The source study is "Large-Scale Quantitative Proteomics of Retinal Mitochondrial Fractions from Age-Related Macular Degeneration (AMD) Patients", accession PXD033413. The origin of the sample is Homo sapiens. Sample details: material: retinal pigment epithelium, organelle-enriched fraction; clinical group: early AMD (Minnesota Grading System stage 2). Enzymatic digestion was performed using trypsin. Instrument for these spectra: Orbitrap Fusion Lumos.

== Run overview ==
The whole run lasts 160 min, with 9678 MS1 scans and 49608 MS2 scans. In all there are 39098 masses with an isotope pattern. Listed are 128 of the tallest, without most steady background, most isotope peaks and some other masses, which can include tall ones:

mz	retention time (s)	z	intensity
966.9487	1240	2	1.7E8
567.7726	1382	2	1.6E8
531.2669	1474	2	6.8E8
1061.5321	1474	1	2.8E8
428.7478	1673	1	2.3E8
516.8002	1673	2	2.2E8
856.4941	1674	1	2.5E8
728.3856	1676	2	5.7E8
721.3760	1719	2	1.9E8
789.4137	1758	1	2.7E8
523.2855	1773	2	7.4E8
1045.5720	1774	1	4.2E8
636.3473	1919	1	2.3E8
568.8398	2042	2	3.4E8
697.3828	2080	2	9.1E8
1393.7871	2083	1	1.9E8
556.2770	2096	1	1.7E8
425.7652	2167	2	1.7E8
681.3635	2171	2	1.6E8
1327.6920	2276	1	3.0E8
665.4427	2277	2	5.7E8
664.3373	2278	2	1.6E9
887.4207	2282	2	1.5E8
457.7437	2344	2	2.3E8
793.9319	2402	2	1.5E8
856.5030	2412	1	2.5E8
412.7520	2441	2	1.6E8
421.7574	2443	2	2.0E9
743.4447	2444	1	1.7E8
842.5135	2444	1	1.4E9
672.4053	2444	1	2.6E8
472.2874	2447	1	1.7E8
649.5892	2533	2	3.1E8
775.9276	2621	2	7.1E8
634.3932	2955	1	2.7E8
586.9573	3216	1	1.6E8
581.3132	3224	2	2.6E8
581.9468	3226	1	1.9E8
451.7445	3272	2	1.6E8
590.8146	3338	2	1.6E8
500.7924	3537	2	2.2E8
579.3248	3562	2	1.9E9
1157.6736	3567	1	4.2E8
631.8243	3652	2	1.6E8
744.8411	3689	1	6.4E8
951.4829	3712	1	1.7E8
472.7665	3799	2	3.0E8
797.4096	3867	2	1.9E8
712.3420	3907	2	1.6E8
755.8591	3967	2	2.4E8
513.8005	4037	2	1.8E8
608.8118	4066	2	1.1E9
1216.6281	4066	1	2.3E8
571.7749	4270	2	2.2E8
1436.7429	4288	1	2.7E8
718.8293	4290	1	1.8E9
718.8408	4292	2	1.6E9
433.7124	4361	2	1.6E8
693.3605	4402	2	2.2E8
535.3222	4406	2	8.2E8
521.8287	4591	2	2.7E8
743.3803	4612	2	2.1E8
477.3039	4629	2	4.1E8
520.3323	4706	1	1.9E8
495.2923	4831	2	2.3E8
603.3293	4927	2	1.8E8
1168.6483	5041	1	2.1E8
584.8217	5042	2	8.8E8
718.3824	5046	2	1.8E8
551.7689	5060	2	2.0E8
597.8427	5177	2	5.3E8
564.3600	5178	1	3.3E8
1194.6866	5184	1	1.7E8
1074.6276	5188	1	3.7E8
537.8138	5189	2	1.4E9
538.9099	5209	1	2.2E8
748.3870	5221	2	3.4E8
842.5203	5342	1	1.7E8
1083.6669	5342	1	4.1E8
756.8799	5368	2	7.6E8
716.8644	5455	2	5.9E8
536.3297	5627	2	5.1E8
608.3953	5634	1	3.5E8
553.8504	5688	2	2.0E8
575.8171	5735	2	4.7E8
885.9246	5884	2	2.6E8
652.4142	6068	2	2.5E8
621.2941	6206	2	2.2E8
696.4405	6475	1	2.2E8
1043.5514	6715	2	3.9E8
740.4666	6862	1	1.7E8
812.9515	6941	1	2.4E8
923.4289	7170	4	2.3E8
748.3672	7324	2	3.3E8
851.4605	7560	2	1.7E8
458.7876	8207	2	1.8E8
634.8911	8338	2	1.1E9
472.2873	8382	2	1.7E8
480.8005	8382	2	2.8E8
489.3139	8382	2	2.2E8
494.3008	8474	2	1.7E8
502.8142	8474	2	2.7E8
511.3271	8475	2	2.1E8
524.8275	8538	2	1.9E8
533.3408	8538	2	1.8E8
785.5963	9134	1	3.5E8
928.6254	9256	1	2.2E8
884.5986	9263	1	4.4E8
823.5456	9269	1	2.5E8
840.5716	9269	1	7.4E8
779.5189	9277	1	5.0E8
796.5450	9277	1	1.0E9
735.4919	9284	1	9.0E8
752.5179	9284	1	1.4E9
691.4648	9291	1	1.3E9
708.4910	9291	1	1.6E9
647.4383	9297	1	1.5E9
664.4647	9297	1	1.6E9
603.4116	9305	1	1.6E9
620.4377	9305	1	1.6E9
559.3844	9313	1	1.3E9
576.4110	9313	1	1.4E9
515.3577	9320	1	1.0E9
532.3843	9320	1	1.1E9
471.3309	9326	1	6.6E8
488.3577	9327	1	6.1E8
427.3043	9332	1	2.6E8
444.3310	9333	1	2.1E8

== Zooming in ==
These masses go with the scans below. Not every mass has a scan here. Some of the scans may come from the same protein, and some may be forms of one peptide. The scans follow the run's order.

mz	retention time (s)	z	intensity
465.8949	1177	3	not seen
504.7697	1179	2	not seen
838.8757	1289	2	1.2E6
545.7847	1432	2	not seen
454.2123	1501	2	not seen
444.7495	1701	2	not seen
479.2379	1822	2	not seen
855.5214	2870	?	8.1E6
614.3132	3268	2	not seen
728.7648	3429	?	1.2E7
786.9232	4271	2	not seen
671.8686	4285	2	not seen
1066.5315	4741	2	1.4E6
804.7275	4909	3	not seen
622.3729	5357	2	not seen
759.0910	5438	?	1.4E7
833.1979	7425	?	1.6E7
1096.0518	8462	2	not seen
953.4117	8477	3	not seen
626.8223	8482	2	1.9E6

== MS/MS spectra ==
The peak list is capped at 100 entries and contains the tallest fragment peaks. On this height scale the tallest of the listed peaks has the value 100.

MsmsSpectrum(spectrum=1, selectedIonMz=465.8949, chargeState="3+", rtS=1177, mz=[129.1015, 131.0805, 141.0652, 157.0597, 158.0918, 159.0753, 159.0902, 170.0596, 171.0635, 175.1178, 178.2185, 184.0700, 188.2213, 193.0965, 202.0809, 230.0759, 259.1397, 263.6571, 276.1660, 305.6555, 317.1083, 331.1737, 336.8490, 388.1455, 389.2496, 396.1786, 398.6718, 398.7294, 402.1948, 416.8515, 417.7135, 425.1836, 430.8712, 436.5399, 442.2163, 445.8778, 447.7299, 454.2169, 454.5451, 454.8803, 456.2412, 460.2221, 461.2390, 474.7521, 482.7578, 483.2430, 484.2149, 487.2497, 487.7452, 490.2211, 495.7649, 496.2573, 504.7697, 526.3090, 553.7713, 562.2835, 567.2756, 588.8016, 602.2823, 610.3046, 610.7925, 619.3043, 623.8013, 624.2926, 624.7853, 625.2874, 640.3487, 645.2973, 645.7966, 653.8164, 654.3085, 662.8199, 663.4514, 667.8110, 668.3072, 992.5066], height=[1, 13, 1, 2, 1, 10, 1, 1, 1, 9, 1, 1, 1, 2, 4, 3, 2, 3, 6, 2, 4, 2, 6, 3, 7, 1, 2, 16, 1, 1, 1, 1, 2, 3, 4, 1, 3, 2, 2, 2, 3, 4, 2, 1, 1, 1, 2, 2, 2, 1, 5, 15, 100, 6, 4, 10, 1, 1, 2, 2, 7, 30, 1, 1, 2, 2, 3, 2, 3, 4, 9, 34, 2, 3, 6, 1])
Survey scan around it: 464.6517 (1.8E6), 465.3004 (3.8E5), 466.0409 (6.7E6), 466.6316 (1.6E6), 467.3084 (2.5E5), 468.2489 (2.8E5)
Annotated peaks: 175.1178 y1 +R | 276.1660 y2 +T | 389.2496 y3 +L | 526.3090 y4 +H | 263.6571 y4++ | 640.3487 y5 +N | 398.7294 y6++ +R | 456.2412 y7++ +D | 504.7697 y8++ +P | 562.2835 y9++ +D | 619.3043 y10++ +N | 662.8199 y11++ +S | 442.2163 y11+++ | 159.0753 b2 +AS | 388.1455 b4 +ND | 158.0918 y1-NH3 | 259.1397 y2-NH3 | 447.7299 y7-NH3++ | 495.7649 y8-H2O++ | 496.2573 y8-NH3++ | 553.7713 y9-NH3++ | 610.3046 y10-H2O++ | 610.7925 y10-NH3++ | 653.8164 y11-H2O++ | 654.3085 y11-NH3++ | 141.0652 b2-H2O | 602.2823 b11-H2O++ | 131.0805 a2 | 460.2221 parent-NH3+++ | 184.0700 int(SN-H2O) | 202.0809 int(SN) | 230.0759 int(ND) | 317.1083 int(SND) | 484.2149 int(DPDR)
What it could be:
1) ASNDPDRNHLTR (confidence 99%)
From: Basigin (BSG, P35613)

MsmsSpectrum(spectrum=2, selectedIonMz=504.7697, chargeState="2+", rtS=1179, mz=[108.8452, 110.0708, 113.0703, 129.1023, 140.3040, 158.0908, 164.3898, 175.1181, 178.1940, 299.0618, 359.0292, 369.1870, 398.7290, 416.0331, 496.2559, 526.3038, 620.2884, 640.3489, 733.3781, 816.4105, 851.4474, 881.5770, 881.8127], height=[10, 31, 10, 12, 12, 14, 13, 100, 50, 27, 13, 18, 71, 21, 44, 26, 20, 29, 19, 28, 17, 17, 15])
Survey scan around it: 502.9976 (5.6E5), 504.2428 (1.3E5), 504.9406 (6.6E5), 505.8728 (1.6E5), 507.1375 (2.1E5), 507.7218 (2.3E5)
Against scan 1, the neutral mass is about 387.14 Da lighter. Shared peaks include scan 1's y1, y4, y5 and y6++.
Annotated peaks: 175.1181 y1 +R | 526.3038 y4 +HLT | 640.3489 y5 +N | 398.7290 y6++ +R | 369.1870 b3 +PDR | 620.2884 b5 +NH | 733.3781 b6 +L | 158.0908 y1-NH3 | 816.4105 b7-H2O | 496.2559 parent-NH3++ | 110.0708 imm(H)
What it could be:
1) PDRNHLTR (confidence 99%)
From: Basigin (BSG, P35613)

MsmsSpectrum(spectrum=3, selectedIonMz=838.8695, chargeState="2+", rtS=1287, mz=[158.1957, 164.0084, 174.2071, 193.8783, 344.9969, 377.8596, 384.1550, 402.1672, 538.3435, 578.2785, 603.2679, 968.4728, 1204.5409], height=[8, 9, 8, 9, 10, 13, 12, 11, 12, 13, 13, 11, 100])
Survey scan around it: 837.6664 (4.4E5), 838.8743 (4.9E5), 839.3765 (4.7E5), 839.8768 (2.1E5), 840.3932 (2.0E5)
Annotated peaks: 578.2785 y6 | 1204.5409 y13 | 402.1672 b5 | 384.1550 b5-H2O
What it could be:
1) AGGTDAPSANGEAGGESTK (confidence 60%)
2) something unlisted (confidence 40%)
From: DnaJ homolog subfamily B member 12 (DNAJB12, Q9NXW2), if the peptide is right

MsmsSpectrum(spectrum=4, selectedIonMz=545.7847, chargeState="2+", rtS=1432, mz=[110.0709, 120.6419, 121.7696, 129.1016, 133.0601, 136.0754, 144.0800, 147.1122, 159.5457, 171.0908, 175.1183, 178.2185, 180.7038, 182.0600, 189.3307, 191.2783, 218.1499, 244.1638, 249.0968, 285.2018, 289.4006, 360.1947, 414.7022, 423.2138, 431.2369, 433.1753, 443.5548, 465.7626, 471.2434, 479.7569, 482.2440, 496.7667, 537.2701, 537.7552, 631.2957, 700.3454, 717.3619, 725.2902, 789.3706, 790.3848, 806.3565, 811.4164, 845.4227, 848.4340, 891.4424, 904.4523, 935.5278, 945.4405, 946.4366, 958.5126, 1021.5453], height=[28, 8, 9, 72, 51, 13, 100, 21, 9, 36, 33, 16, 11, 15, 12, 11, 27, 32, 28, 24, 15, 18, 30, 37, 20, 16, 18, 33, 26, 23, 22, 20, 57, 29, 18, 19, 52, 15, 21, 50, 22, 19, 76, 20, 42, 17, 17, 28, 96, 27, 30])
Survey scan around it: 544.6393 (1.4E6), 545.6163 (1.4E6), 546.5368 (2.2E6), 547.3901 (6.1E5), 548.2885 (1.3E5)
Annotated peaks: 133.0601 y1 +N | 806.3565 y7 | 285.2018 b2 +KR | 717.3619 b6 | 845.4227 b7 +Q | 423.2138 b7++ | 958.5126 b8 +L | 479.7569 b8++ | 945.4405 y8-NH3 | 414.7022 b7-NH3++ | 471.2434 b8-NH3++ | 537.2701 parent-NH3++ | 136.0754 imm(Y)
What it could be:
1) KRPGYDQLN (confidence 95%)
From: Cystinosin (CTNS, O60931)

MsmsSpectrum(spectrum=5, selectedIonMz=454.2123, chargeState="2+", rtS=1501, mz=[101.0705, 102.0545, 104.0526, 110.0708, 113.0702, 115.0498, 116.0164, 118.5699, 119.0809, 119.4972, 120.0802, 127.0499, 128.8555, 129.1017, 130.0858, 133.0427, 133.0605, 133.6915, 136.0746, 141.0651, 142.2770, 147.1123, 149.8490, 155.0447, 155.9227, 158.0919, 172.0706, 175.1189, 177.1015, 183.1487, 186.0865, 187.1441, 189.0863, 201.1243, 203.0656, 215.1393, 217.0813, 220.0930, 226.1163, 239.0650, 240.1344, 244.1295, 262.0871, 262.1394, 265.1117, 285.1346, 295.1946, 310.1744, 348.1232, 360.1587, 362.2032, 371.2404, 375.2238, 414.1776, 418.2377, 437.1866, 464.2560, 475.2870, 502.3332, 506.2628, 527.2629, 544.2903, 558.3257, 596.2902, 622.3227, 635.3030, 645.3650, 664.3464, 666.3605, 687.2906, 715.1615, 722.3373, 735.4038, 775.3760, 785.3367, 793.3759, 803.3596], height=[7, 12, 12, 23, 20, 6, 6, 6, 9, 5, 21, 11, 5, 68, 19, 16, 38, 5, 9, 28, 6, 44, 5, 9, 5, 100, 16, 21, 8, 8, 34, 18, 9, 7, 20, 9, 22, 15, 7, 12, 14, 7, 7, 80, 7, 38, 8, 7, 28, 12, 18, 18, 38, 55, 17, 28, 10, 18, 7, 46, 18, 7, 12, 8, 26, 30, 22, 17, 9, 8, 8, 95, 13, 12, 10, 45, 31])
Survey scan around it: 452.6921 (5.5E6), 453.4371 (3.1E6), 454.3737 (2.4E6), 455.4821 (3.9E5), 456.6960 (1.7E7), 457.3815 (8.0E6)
Annotated peaks: 147.1123 y1 +K | 262.1394 y2 +D | 375.2238 y3 +I | 506.2628 y4 +M | 635.3030 y5 +E | 722.3373 y6 +S | 793.3759 y7 +A | 186.0865 b2 +NA | 129.1017 y1-H2O | 130.0858 y1-NH3 | 244.1295 y2-H2O | 158.0919 a2 | 348.1232 int(SEM) | 360.1587 int(MID) | 102.0545 imm(E) | 104.0526 imm(M)
What it could be:
1) NASEMIDK (confidence 99%)
From: ATP synthase F(1) complex subunit gamma, mitochondrial (ATP5F1C, P36542)

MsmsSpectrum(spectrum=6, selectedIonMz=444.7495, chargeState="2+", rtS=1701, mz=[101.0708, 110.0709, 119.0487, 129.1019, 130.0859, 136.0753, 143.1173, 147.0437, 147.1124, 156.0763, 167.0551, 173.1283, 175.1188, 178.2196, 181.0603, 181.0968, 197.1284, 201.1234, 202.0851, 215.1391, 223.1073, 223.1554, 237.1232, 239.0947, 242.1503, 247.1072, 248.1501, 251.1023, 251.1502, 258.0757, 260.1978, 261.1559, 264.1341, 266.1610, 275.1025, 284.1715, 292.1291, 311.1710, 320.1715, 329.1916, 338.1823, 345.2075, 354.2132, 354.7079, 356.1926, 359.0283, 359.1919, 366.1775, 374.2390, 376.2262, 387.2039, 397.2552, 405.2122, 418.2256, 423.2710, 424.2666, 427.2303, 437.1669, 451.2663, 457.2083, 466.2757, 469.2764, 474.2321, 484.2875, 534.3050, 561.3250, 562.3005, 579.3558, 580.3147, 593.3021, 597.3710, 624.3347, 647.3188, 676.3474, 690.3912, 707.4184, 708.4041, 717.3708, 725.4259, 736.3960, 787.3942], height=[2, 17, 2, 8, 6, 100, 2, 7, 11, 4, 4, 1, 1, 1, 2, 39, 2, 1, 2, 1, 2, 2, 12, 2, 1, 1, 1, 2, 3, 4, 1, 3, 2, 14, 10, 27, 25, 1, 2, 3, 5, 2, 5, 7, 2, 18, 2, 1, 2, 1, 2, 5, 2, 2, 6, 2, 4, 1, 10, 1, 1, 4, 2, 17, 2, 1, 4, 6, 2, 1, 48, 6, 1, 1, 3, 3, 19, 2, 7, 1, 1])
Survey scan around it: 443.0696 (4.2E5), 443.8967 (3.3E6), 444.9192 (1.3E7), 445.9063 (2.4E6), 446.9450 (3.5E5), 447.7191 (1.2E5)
Annotated peaks: 147.1124 y1 +K | 284.1715 y2 +H | 397.2552 y3 +I | 484.2875 y4 +S | 597.3710 y5 +L | 725.4259 y6 +Q | 292.1291 b2 +YQ | 405.2122 b3 +L | 129.1019 y1-H2O | 130.0859 y1-NH3 | 266.1610 y2-H2O | 466.2757 y4-H2O | 579.3558 y5-H2O | 707.4184 y6-H2O | 708.4041 y6-NH3 | 354.2132 y6-H2O++ | 354.7079 y6-NH3++ | 275.1025 b2-NH3 | 387.2039 b3-H2O | 474.2321 b4-H2O | 264.1341 a2 | 173.1283 int(LS-CO) | 201.1234 int(LS) | 223.1554 int(IH-CO) | 242.1503 int(QL) | 251.1502 int(IH) | 320.1715 int(SIH-H2O) | 338.1823 int(SIH) | 451.2663 int(LSIH) | 101.0708 imm(Q) | 110.0709 imm(H) | 136.0753 imm(Y)
What it could be:
1) YQLSIHK (confidence 99%)
From: Sodium/potassium-transporting ATPase subunit alpha-1 (ATP1A1, P05023)

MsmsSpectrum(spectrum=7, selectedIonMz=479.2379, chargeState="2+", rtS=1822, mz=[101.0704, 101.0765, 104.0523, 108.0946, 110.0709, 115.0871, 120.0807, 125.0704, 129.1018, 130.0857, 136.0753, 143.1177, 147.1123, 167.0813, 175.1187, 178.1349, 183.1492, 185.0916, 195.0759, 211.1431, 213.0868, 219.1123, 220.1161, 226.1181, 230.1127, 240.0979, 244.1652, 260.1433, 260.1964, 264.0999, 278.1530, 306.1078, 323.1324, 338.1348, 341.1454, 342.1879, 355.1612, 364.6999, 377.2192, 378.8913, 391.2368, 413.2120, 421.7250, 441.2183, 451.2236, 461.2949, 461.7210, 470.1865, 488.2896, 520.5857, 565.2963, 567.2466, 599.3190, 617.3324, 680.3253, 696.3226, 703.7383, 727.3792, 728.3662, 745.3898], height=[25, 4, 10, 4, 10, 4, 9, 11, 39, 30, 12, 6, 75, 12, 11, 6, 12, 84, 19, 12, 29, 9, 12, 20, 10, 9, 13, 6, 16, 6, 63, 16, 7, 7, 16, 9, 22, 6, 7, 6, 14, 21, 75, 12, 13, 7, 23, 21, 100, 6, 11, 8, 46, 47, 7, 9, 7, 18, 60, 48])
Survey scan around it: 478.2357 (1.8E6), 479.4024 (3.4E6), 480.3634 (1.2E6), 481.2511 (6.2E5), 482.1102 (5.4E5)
Annotated peaks: 147.1123 y1 +K | 278.1530 y2 +M | 391.2368 y3 +I | 488.2896 y4 +P | 617.3324 y5 +E | 745.3898 y6 +Q | 421.7250 y7++ +P | 213.0868 b2 +DP | 341.1454 b3 +Q | 470.1865 b4 +E | 680.3253 b6 +PI | 129.1018 y1-H2O | 130.0857 y1-NH3 | 260.1433 y2-H2O | 599.3190 y5-H2O | 727.3792 y6-H2O | 728.3662 y6-NH3 | 413.2120 y7-NH3++ | 195.0759 b2-H2O | 323.1324 b3-H2O | 185.0916 a2 | 183.1492 int(PI-CO) | 211.1431 int(PI) | 226.1181 int(PQ) | 355.1612 int(PQE) | 565.2963 int(PQEPI) | 101.0704 imm(Q) | 104.0523 imm(M)
What it could be:
1) DPQEPIMK (confidence 99%)
From: Delta-1-pyrroline-5-carboxylate dehydrogenase, mitochondrial (ALDH4A1, P30038)

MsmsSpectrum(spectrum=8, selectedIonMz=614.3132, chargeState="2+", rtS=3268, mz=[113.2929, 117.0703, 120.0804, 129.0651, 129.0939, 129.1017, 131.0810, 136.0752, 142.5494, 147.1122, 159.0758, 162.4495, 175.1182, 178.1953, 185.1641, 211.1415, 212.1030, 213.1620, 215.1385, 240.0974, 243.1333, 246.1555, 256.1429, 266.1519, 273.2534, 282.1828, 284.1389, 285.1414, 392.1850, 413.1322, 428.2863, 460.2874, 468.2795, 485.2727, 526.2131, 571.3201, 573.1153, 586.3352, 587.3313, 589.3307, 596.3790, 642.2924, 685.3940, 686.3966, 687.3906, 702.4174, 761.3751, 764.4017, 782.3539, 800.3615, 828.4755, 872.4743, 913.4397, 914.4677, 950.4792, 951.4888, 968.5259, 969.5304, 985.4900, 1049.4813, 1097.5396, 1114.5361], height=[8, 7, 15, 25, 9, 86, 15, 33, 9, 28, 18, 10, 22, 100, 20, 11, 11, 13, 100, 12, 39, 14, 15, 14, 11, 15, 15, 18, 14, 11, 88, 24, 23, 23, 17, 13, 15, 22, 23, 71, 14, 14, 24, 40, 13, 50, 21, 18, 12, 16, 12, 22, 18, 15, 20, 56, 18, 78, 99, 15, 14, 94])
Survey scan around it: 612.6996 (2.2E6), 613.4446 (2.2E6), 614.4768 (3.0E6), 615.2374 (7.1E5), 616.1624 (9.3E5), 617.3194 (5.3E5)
Annotated peaks: 175.1182 y1 +R | 246.1555 y2 +A | 460.2874 y4 +TI | 589.3307 y5 +E | 702.4174 y6 +I | 985.4900 y9 +N[Ammonia-loss]GE | 1114.5361 y10 +E | 243.1333 b2 +LE | 526.2131 b5 +N[Ammonia-loss]GE | 571.3201 y5-H2O | 685.3940 y6-NH3 | 215.1385 a2 | 413.1322 int(EN[Ammonia-loss]GE)
What it could be:
1) LEN[Ammonia-loss]GEIETIAR (confidence 70%)
2) something unlisted (confidence 30%)
From: Adipocyte plasma membrane-associated protein (APMAP, Q9HDC9), if the peptide is right

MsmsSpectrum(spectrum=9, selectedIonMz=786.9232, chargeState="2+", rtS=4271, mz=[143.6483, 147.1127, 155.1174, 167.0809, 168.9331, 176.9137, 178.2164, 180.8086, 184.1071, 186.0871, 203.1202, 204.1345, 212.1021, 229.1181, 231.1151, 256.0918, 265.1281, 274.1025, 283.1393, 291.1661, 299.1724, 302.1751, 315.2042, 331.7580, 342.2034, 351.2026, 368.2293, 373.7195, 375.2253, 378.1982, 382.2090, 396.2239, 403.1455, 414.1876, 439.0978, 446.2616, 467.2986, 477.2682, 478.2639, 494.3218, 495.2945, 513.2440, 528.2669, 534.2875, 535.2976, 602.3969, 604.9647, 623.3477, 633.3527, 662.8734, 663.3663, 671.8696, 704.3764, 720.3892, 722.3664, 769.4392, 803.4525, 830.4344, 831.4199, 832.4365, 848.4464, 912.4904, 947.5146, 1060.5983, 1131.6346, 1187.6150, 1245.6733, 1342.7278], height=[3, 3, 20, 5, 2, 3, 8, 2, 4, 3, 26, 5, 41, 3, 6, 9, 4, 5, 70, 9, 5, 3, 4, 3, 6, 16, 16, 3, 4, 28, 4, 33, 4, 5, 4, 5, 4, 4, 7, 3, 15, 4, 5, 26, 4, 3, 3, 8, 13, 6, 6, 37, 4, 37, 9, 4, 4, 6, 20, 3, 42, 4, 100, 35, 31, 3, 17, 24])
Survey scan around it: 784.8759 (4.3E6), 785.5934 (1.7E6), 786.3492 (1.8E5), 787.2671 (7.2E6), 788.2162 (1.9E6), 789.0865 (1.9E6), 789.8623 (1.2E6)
Annotated peaks: 147.1127 y1 +K | 204.1345 y2 +G | 291.1661 y3 +S | 378.1982 y4 +S | 477.2682 y5 +V | 534.2875 y6 +G | 633.3527 y7 +V | 720.3892 y8 +S | 848.4464 y9 +Q | 947.5146 y10 +V | 1060.5983 y11 +I | 1131.6346 y12 +A | 1245.6733 y13 +N | 623.3477 y13++ | 1342.7278 y14 +P | 671.8696 y14++ | 231.1151 b2 +VM | 513.2440 b5 +PNA | 830.4344 y9-H2O | 831.4199 y9-NH3 | 203.1202 a2 | 184.1071 int(PN-CO) | 186.0871 int(NA) | 212.1021 int(PN) | 283.1393 int(PNA) | 299.1724 int(NAI) | 396.2239 int(PNAI) | 495.2945 int(PNAIV)
What it could be:
1) VMPNAIVQSVGVSSGK (confidence 99%)
From: Apoptosis-inducing factor 1, mitochondrial (AIFM1, O95831)

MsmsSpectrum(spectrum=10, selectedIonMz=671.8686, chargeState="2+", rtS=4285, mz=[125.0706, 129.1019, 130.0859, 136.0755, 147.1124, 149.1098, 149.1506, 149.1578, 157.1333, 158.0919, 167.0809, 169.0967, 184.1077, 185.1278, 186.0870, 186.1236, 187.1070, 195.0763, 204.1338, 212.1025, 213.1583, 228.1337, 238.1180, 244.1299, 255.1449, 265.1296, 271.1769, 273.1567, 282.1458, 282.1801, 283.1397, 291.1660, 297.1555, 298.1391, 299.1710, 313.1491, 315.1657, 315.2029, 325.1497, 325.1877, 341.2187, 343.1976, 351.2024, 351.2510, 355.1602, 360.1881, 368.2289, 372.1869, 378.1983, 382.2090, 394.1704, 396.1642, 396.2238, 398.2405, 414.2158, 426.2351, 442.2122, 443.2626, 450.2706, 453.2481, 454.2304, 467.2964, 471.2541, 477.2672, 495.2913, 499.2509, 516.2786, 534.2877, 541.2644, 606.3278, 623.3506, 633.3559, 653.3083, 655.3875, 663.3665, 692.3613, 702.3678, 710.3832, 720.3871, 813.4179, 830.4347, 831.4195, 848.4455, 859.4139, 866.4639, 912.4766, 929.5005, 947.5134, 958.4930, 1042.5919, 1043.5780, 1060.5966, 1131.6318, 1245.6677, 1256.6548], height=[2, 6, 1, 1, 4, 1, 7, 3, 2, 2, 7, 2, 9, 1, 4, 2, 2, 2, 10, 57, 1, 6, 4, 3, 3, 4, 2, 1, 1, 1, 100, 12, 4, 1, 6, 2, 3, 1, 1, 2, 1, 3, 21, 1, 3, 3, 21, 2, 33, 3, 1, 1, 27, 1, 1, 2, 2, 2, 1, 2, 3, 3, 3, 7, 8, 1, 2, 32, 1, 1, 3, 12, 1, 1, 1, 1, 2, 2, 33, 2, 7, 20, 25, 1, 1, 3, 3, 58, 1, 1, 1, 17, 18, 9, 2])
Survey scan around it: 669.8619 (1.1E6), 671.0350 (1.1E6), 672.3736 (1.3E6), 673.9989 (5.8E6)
Compared with scan 9, the neutral mass is about 230.11 Da lighter. Shared peaks include that scan's y6, y7, y8, y9, y10, y11, y12 and y13. Moved by the same mass: that scan's b5 to 283.1397 (b3 here).
Annotated peaks: 147.1124 y1 +K | 204.1338 y2 +G | 291.1660 y3 +S | 378.1983 y4 +S | 477.2672 y5 +V | 534.2877 y6 +G | 633.3559 y7 +V | 720.3871 y8 +S | 848.4455 y9 +Q | 947.5134 y10 +V | 1060.5966 y11 +I | 1131.6318 y12 +A | 1245.6677 y13 +N | 212.1025 b2 +PN | 283.1397 b3 +A | 396.2238 b4 +I | 495.2913 b5 +V | 623.3506 b6 +Q | 710.3832 b7 +S | 866.4639 b9 +VG | 129.1019 y1-H2O | 130.0859 y1-NH3 | 186.1236 y2-H2O | 187.1070 y2-NH3 | 273.1567 y3-H2O | 360.1881 y4-H2O | 516.2786 y6-H2O | 830.4347 y9-H2O | 831.4195 y9-NH3 | 929.5005 y10-H2O | 1042.5919 y11-H2O | 1043.5780 y11-NH3 | 195.0763 b2-NH3 | 265.1296 b3-H2O | 606.3278 b6-NH3 | 184.1077 a2 | 255.1449 a3 | 368.2289 a4 | 467.2964 a5 | 157.1333 int(AI-CO) | 158.0919 int(NA-CO) | 185.1278 int(AI) | 186.0870 int(NA) | 213.1583 int(IV) | 228.1337 int(VQ) | 244.1299 int(SVG) | 297.1555 int(VQS-H2O) | 299.1710 int(NAI) | 315.1657 int(VQS) | 341.2187 int(IVQ) | 343.1976 int(SVGV) | 372.1869 int(QSVG) | 398.2405 int(NAIV)
What it could be:
1) PNAIVQSVGVSSGK (confidence 99%)
From: Apoptosis-inducing factor 1, mitochondrial (AIFM1, O95831)

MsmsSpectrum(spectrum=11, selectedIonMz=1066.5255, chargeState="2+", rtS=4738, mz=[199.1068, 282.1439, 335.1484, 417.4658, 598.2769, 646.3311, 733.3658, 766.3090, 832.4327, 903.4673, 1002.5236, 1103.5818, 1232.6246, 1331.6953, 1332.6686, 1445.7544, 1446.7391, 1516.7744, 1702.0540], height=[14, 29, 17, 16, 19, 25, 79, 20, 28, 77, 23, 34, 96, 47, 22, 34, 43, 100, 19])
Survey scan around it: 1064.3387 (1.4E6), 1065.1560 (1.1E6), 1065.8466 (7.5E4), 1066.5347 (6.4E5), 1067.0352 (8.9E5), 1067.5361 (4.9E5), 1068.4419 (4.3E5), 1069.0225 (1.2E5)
Annotated peaks: 335.1484 y2 +C[Carbamidomethyl]R | 646.3311 y5 +PTI | 733.3658 y6 +S | 832.4327 y7 +V | 903.4673 y8 +A | 1103.5818 y10 +TV | 1232.6246 y11 +E | 1331.6953 y12 +V | 1516.7744 y14 +AN | 199.1068 int(PT)
What it could be:
1) GC[Carbamidomethyl]PTTVANVETVAVSPTIC[Carbamidomethyl]R (confidence 99%)
From: NADH dehydrogenase [ubiquinone] flavoprotein 1, mitochondrial (NDUFV1, P49821)

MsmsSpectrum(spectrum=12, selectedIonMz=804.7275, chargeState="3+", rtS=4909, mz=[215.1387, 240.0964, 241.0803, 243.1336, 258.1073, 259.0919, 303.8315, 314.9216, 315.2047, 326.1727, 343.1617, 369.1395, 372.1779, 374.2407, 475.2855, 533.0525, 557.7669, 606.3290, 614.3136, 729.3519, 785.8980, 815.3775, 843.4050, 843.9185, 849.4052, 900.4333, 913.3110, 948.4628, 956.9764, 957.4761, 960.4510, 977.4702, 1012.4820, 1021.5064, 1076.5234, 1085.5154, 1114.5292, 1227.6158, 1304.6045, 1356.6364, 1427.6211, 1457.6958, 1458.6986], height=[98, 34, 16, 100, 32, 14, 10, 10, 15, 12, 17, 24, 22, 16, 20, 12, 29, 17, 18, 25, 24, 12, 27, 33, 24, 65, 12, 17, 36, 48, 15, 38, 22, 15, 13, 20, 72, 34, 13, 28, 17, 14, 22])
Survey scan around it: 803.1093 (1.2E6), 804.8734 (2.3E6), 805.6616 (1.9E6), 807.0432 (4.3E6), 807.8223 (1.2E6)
Annotated peaks: 374.2407 y3 +NLK | 475.2855 y4 +T | 606.3290 y5 +M | 849.4052 y7 +NE | 977.4702 y8 +Q | 1114.5292 y9 +H | 557.7669 y9++ | 1227.6158 y10 +L | 614.3136 y10++ | 1356.6364 y11 +E | 1457.6958 y12 +T | 729.3519 y12++ | 785.8980 y13++ +L | 843.4050 y14++ +D | 900.4333 y15++ +N | 956.9764 y16++ +L | 1085.5154 y18++ +EQ | 243.1336 b2 +LE | 372.1779 b3 +E | 960.4510 y8-NH3 | 948.4628 y16-NH3++ | 1012.4820 y17-NH3++ | 1076.5234 y18-H2O++ | 215.1387 a2 | 240.0964 int(EQ-H2O) | 241.0803 int(EE-H2O) | 258.1073 int(EQ) | 259.0919 int(EE) | 343.1617 int(LND) | 957.4761 y16++ 13C | 1458.6986 y12 13C
What it could be:
1) LEEQLNDLTELHQNEMTNLK (confidence 99%)
From: Transmembrane and coiled-coil domains protein 2 (TMCC2, O75069)

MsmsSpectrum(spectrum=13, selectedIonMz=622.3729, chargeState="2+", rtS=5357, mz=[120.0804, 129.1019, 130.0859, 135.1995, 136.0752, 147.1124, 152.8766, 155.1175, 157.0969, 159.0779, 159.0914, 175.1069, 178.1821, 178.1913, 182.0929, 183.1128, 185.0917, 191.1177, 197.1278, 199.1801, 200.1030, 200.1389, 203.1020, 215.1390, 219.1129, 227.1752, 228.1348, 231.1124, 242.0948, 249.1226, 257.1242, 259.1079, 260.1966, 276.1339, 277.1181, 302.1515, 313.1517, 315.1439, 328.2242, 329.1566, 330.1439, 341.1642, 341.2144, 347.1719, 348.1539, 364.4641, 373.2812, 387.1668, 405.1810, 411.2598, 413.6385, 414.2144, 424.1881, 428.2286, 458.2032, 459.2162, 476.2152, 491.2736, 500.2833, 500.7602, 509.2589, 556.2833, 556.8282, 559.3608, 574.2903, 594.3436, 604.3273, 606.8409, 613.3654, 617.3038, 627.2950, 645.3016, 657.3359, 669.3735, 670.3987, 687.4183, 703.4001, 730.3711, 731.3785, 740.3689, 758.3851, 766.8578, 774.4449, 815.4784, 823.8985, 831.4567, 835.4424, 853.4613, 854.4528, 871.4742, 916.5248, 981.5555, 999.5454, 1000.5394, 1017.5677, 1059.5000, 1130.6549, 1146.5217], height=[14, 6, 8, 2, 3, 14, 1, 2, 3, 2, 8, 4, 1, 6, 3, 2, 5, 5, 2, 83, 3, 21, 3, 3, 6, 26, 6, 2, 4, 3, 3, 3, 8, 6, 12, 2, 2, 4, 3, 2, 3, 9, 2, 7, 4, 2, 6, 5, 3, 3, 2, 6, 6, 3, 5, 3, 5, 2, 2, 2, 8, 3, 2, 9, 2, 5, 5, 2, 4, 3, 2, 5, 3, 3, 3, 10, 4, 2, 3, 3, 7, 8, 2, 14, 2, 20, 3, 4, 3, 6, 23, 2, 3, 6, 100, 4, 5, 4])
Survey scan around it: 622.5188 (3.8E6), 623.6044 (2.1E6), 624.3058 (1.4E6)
Annotated peaks: 147.1124 y1 +K | 260.1966 y2 +I | 373.2812 y3 +L | 559.3608 y4 +W | 687.4183 y5 +Q | 815.4784 y6 +Q | 916.5248 y7 +T | 1017.5677 y8 +T | 1130.6549 y9 +I | 227.1752 b2 +LI | 328.2242 b3 +T | 871.4742 b7 | 129.1019 y1-H2O | 130.0859 y1-NH3 | 670.3987 y5-NH3 | 1000.5394 y8-NH3 | 500.2833 y8-H2O++ | 556.8282 y9-H2O++ | 411.2598 b4-H2O | 853.4613 b7-H2O | 199.1801 a2 | 613.3654 parent-H2O++ | 175.1069 int(TT-CO) | 185.0917 int(TT-H2O) | 197.1278 int(IT-H2O) | 203.1020 int(TT) | 215.1390 int(IT) | 257.1242 int(QQ) | 315.1439 int(QW) | 428.2286 int(QWL) | 459.2162 int(TTQQ) | 556.2833 int(QQWL) | 159.0914 imm(W)
What it could be:
1) LITTQQWLIK (confidence 99%)
From: ATP synthase F(0) complex subunit a (MT-ATP6, P00846)

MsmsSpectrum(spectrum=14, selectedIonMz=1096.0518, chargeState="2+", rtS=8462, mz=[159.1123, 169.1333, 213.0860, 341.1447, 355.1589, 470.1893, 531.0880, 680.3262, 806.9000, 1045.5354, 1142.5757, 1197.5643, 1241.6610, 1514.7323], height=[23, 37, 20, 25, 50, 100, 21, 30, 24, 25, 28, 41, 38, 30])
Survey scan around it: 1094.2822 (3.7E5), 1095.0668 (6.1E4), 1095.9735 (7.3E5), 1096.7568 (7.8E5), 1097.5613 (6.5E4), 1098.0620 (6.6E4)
Compared with scan 7, the neutral mass is about 1233.63 Da heavier. The peaks in common include scan 7's b2, b3, b4 and b6.
Annotated peaks: 213.0860 b2 +DP | 341.1447 b3 +Q | 470.1893 b4 +E | 680.3262 b6 +PI | 1197.5643 b10 | 1514.7323 b13 +IFG | 355.1589 int(PQE)
What it could be:
1) DPQEPIMKEEIFGPVLSVY (confidence 90%)
From: Delta-1-pyrroline-5-carboxylate dehydrogenase, mitochondrial (ALDH4A1, P30038)

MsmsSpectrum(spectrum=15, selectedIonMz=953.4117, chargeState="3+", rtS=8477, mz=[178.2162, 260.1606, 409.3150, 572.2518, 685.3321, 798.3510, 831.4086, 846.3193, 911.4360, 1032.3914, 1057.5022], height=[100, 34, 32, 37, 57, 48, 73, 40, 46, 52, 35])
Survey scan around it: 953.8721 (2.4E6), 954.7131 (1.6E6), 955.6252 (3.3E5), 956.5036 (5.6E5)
Annotated peaks: 260.1606 y2 +IQ | 831.4086 y8 | 1057.5022 y10 +PE | 846.3193 b7 | 1032.3914 b9 +GE | 572.2518 int(PMGTAN)
What it could be:
1) VDSDDQWGEYSC[Carbamidomethyl]VFLPEPMGTANIQ (confidence 60%)
2) something unlisted (confidence 40%)
From: Basigin (BSG, P35613), if the peptide is right

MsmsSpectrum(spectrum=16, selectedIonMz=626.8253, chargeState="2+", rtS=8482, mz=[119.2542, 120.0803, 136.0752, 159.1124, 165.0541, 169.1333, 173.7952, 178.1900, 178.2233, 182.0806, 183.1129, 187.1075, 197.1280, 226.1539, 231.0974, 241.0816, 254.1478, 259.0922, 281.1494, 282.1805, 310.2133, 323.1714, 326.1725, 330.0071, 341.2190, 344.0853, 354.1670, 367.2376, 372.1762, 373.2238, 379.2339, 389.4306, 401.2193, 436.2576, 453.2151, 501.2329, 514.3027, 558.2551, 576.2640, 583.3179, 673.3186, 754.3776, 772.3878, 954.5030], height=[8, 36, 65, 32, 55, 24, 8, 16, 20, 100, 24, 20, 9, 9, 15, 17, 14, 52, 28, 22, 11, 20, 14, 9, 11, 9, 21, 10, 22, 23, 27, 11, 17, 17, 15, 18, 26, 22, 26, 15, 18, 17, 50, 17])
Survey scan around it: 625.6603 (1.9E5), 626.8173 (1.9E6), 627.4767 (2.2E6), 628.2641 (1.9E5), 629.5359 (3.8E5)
Annotated peaks: 182.0806 y1 +Y | 281.1494 y2 +V | 259.0922 b2 +EE | 372.1762 b3 +I | 576.2640 b5 +FG | 673.3186 b6 +P | 772.3878 b7 +V | 241.0816 b2-H2O | 354.1670 b3-H2O | 501.2329 b4-H2O | 558.2551 b5-H2O | 754.3776 b7-H2O | 231.0974 a2 | 159.1124 int(SV-CO) | 169.1333 int(PV-CO) | 187.1075 int(SV) | 197.1280 int(PV) | 254.1478 int(GPV) | 310.2133 int(PVL) | 401.2193 int(FGPV) | 120.0803 imm(F) | 136.0752 imm(Y)
What it could be:
1) EEIFGPVLSVY (confidence 99%)
From: Delta-1-pyrroline-5-carboxylate dehydrogenase, mitochondrial (ALDH4A1, P30038)

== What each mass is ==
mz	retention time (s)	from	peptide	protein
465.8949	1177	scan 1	ASNDPDRNHLTR	BSG
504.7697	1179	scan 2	PDRNHLTR	BSG
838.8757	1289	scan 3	AGGTDAPSANGEAGGESTK (uncertain)	DNAJB12, if the peptide is right
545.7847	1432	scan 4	KRPGYDQLN	CTNS
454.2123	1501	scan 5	NASEMIDK	ATP5F1C
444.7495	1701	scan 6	YQLSIHK	ATP1A1
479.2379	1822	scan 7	DPQEPIMK	ALDH4A1
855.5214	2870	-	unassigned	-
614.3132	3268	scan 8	LEN[Ammonia-loss]GEIETIAR (uncertain)	APMAP, if the peptide is right
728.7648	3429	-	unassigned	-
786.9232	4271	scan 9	VMPNAIVQSVGVSSGK	AIFM1
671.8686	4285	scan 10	PNAIVQSVGVSSGK	AIFM1
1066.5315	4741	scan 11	GC[Carbamidomethyl]PTTVANVETVAVSPTIC[Carbamidomethyl]R	NDUFV1
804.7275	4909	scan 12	LEEQLNDLTELHQNEMTNLK	TMCC2
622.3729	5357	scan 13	LITTQQWLIK	MT-ATP6
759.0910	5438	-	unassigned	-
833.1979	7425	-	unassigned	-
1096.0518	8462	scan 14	DPQEPIMKEEIFGPVLSVY	ALDH4A1
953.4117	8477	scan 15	VDSDDQWGEYSC[Carbamidomethyl]VFLPEPMGTANIQ (uncertain)	BSG, if the peptide is right
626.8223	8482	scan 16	EEIFGPVLSVY	ALDH4A1

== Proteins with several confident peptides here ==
- Scans 1 and 2: 2 peptides of Basigin (BSG, P35613). These scans cover residues 110-121 of its 385 residues. Scan 15 may belong here too.
- Scans 7, 14 and 16: 3 peptides of Delta-1-pyrroline-5-carboxylate dehydrogenase, mitochondrial (ALDH4A1, P30038). These scans cover residues 438-456 of its 563 residues.
- Scans 9 and 10: 2 peptides of Apoptosis-inducing factor 1, mitochondrial (AIFM1, O95831). These scans cover residues 363-378 of its 613 residues.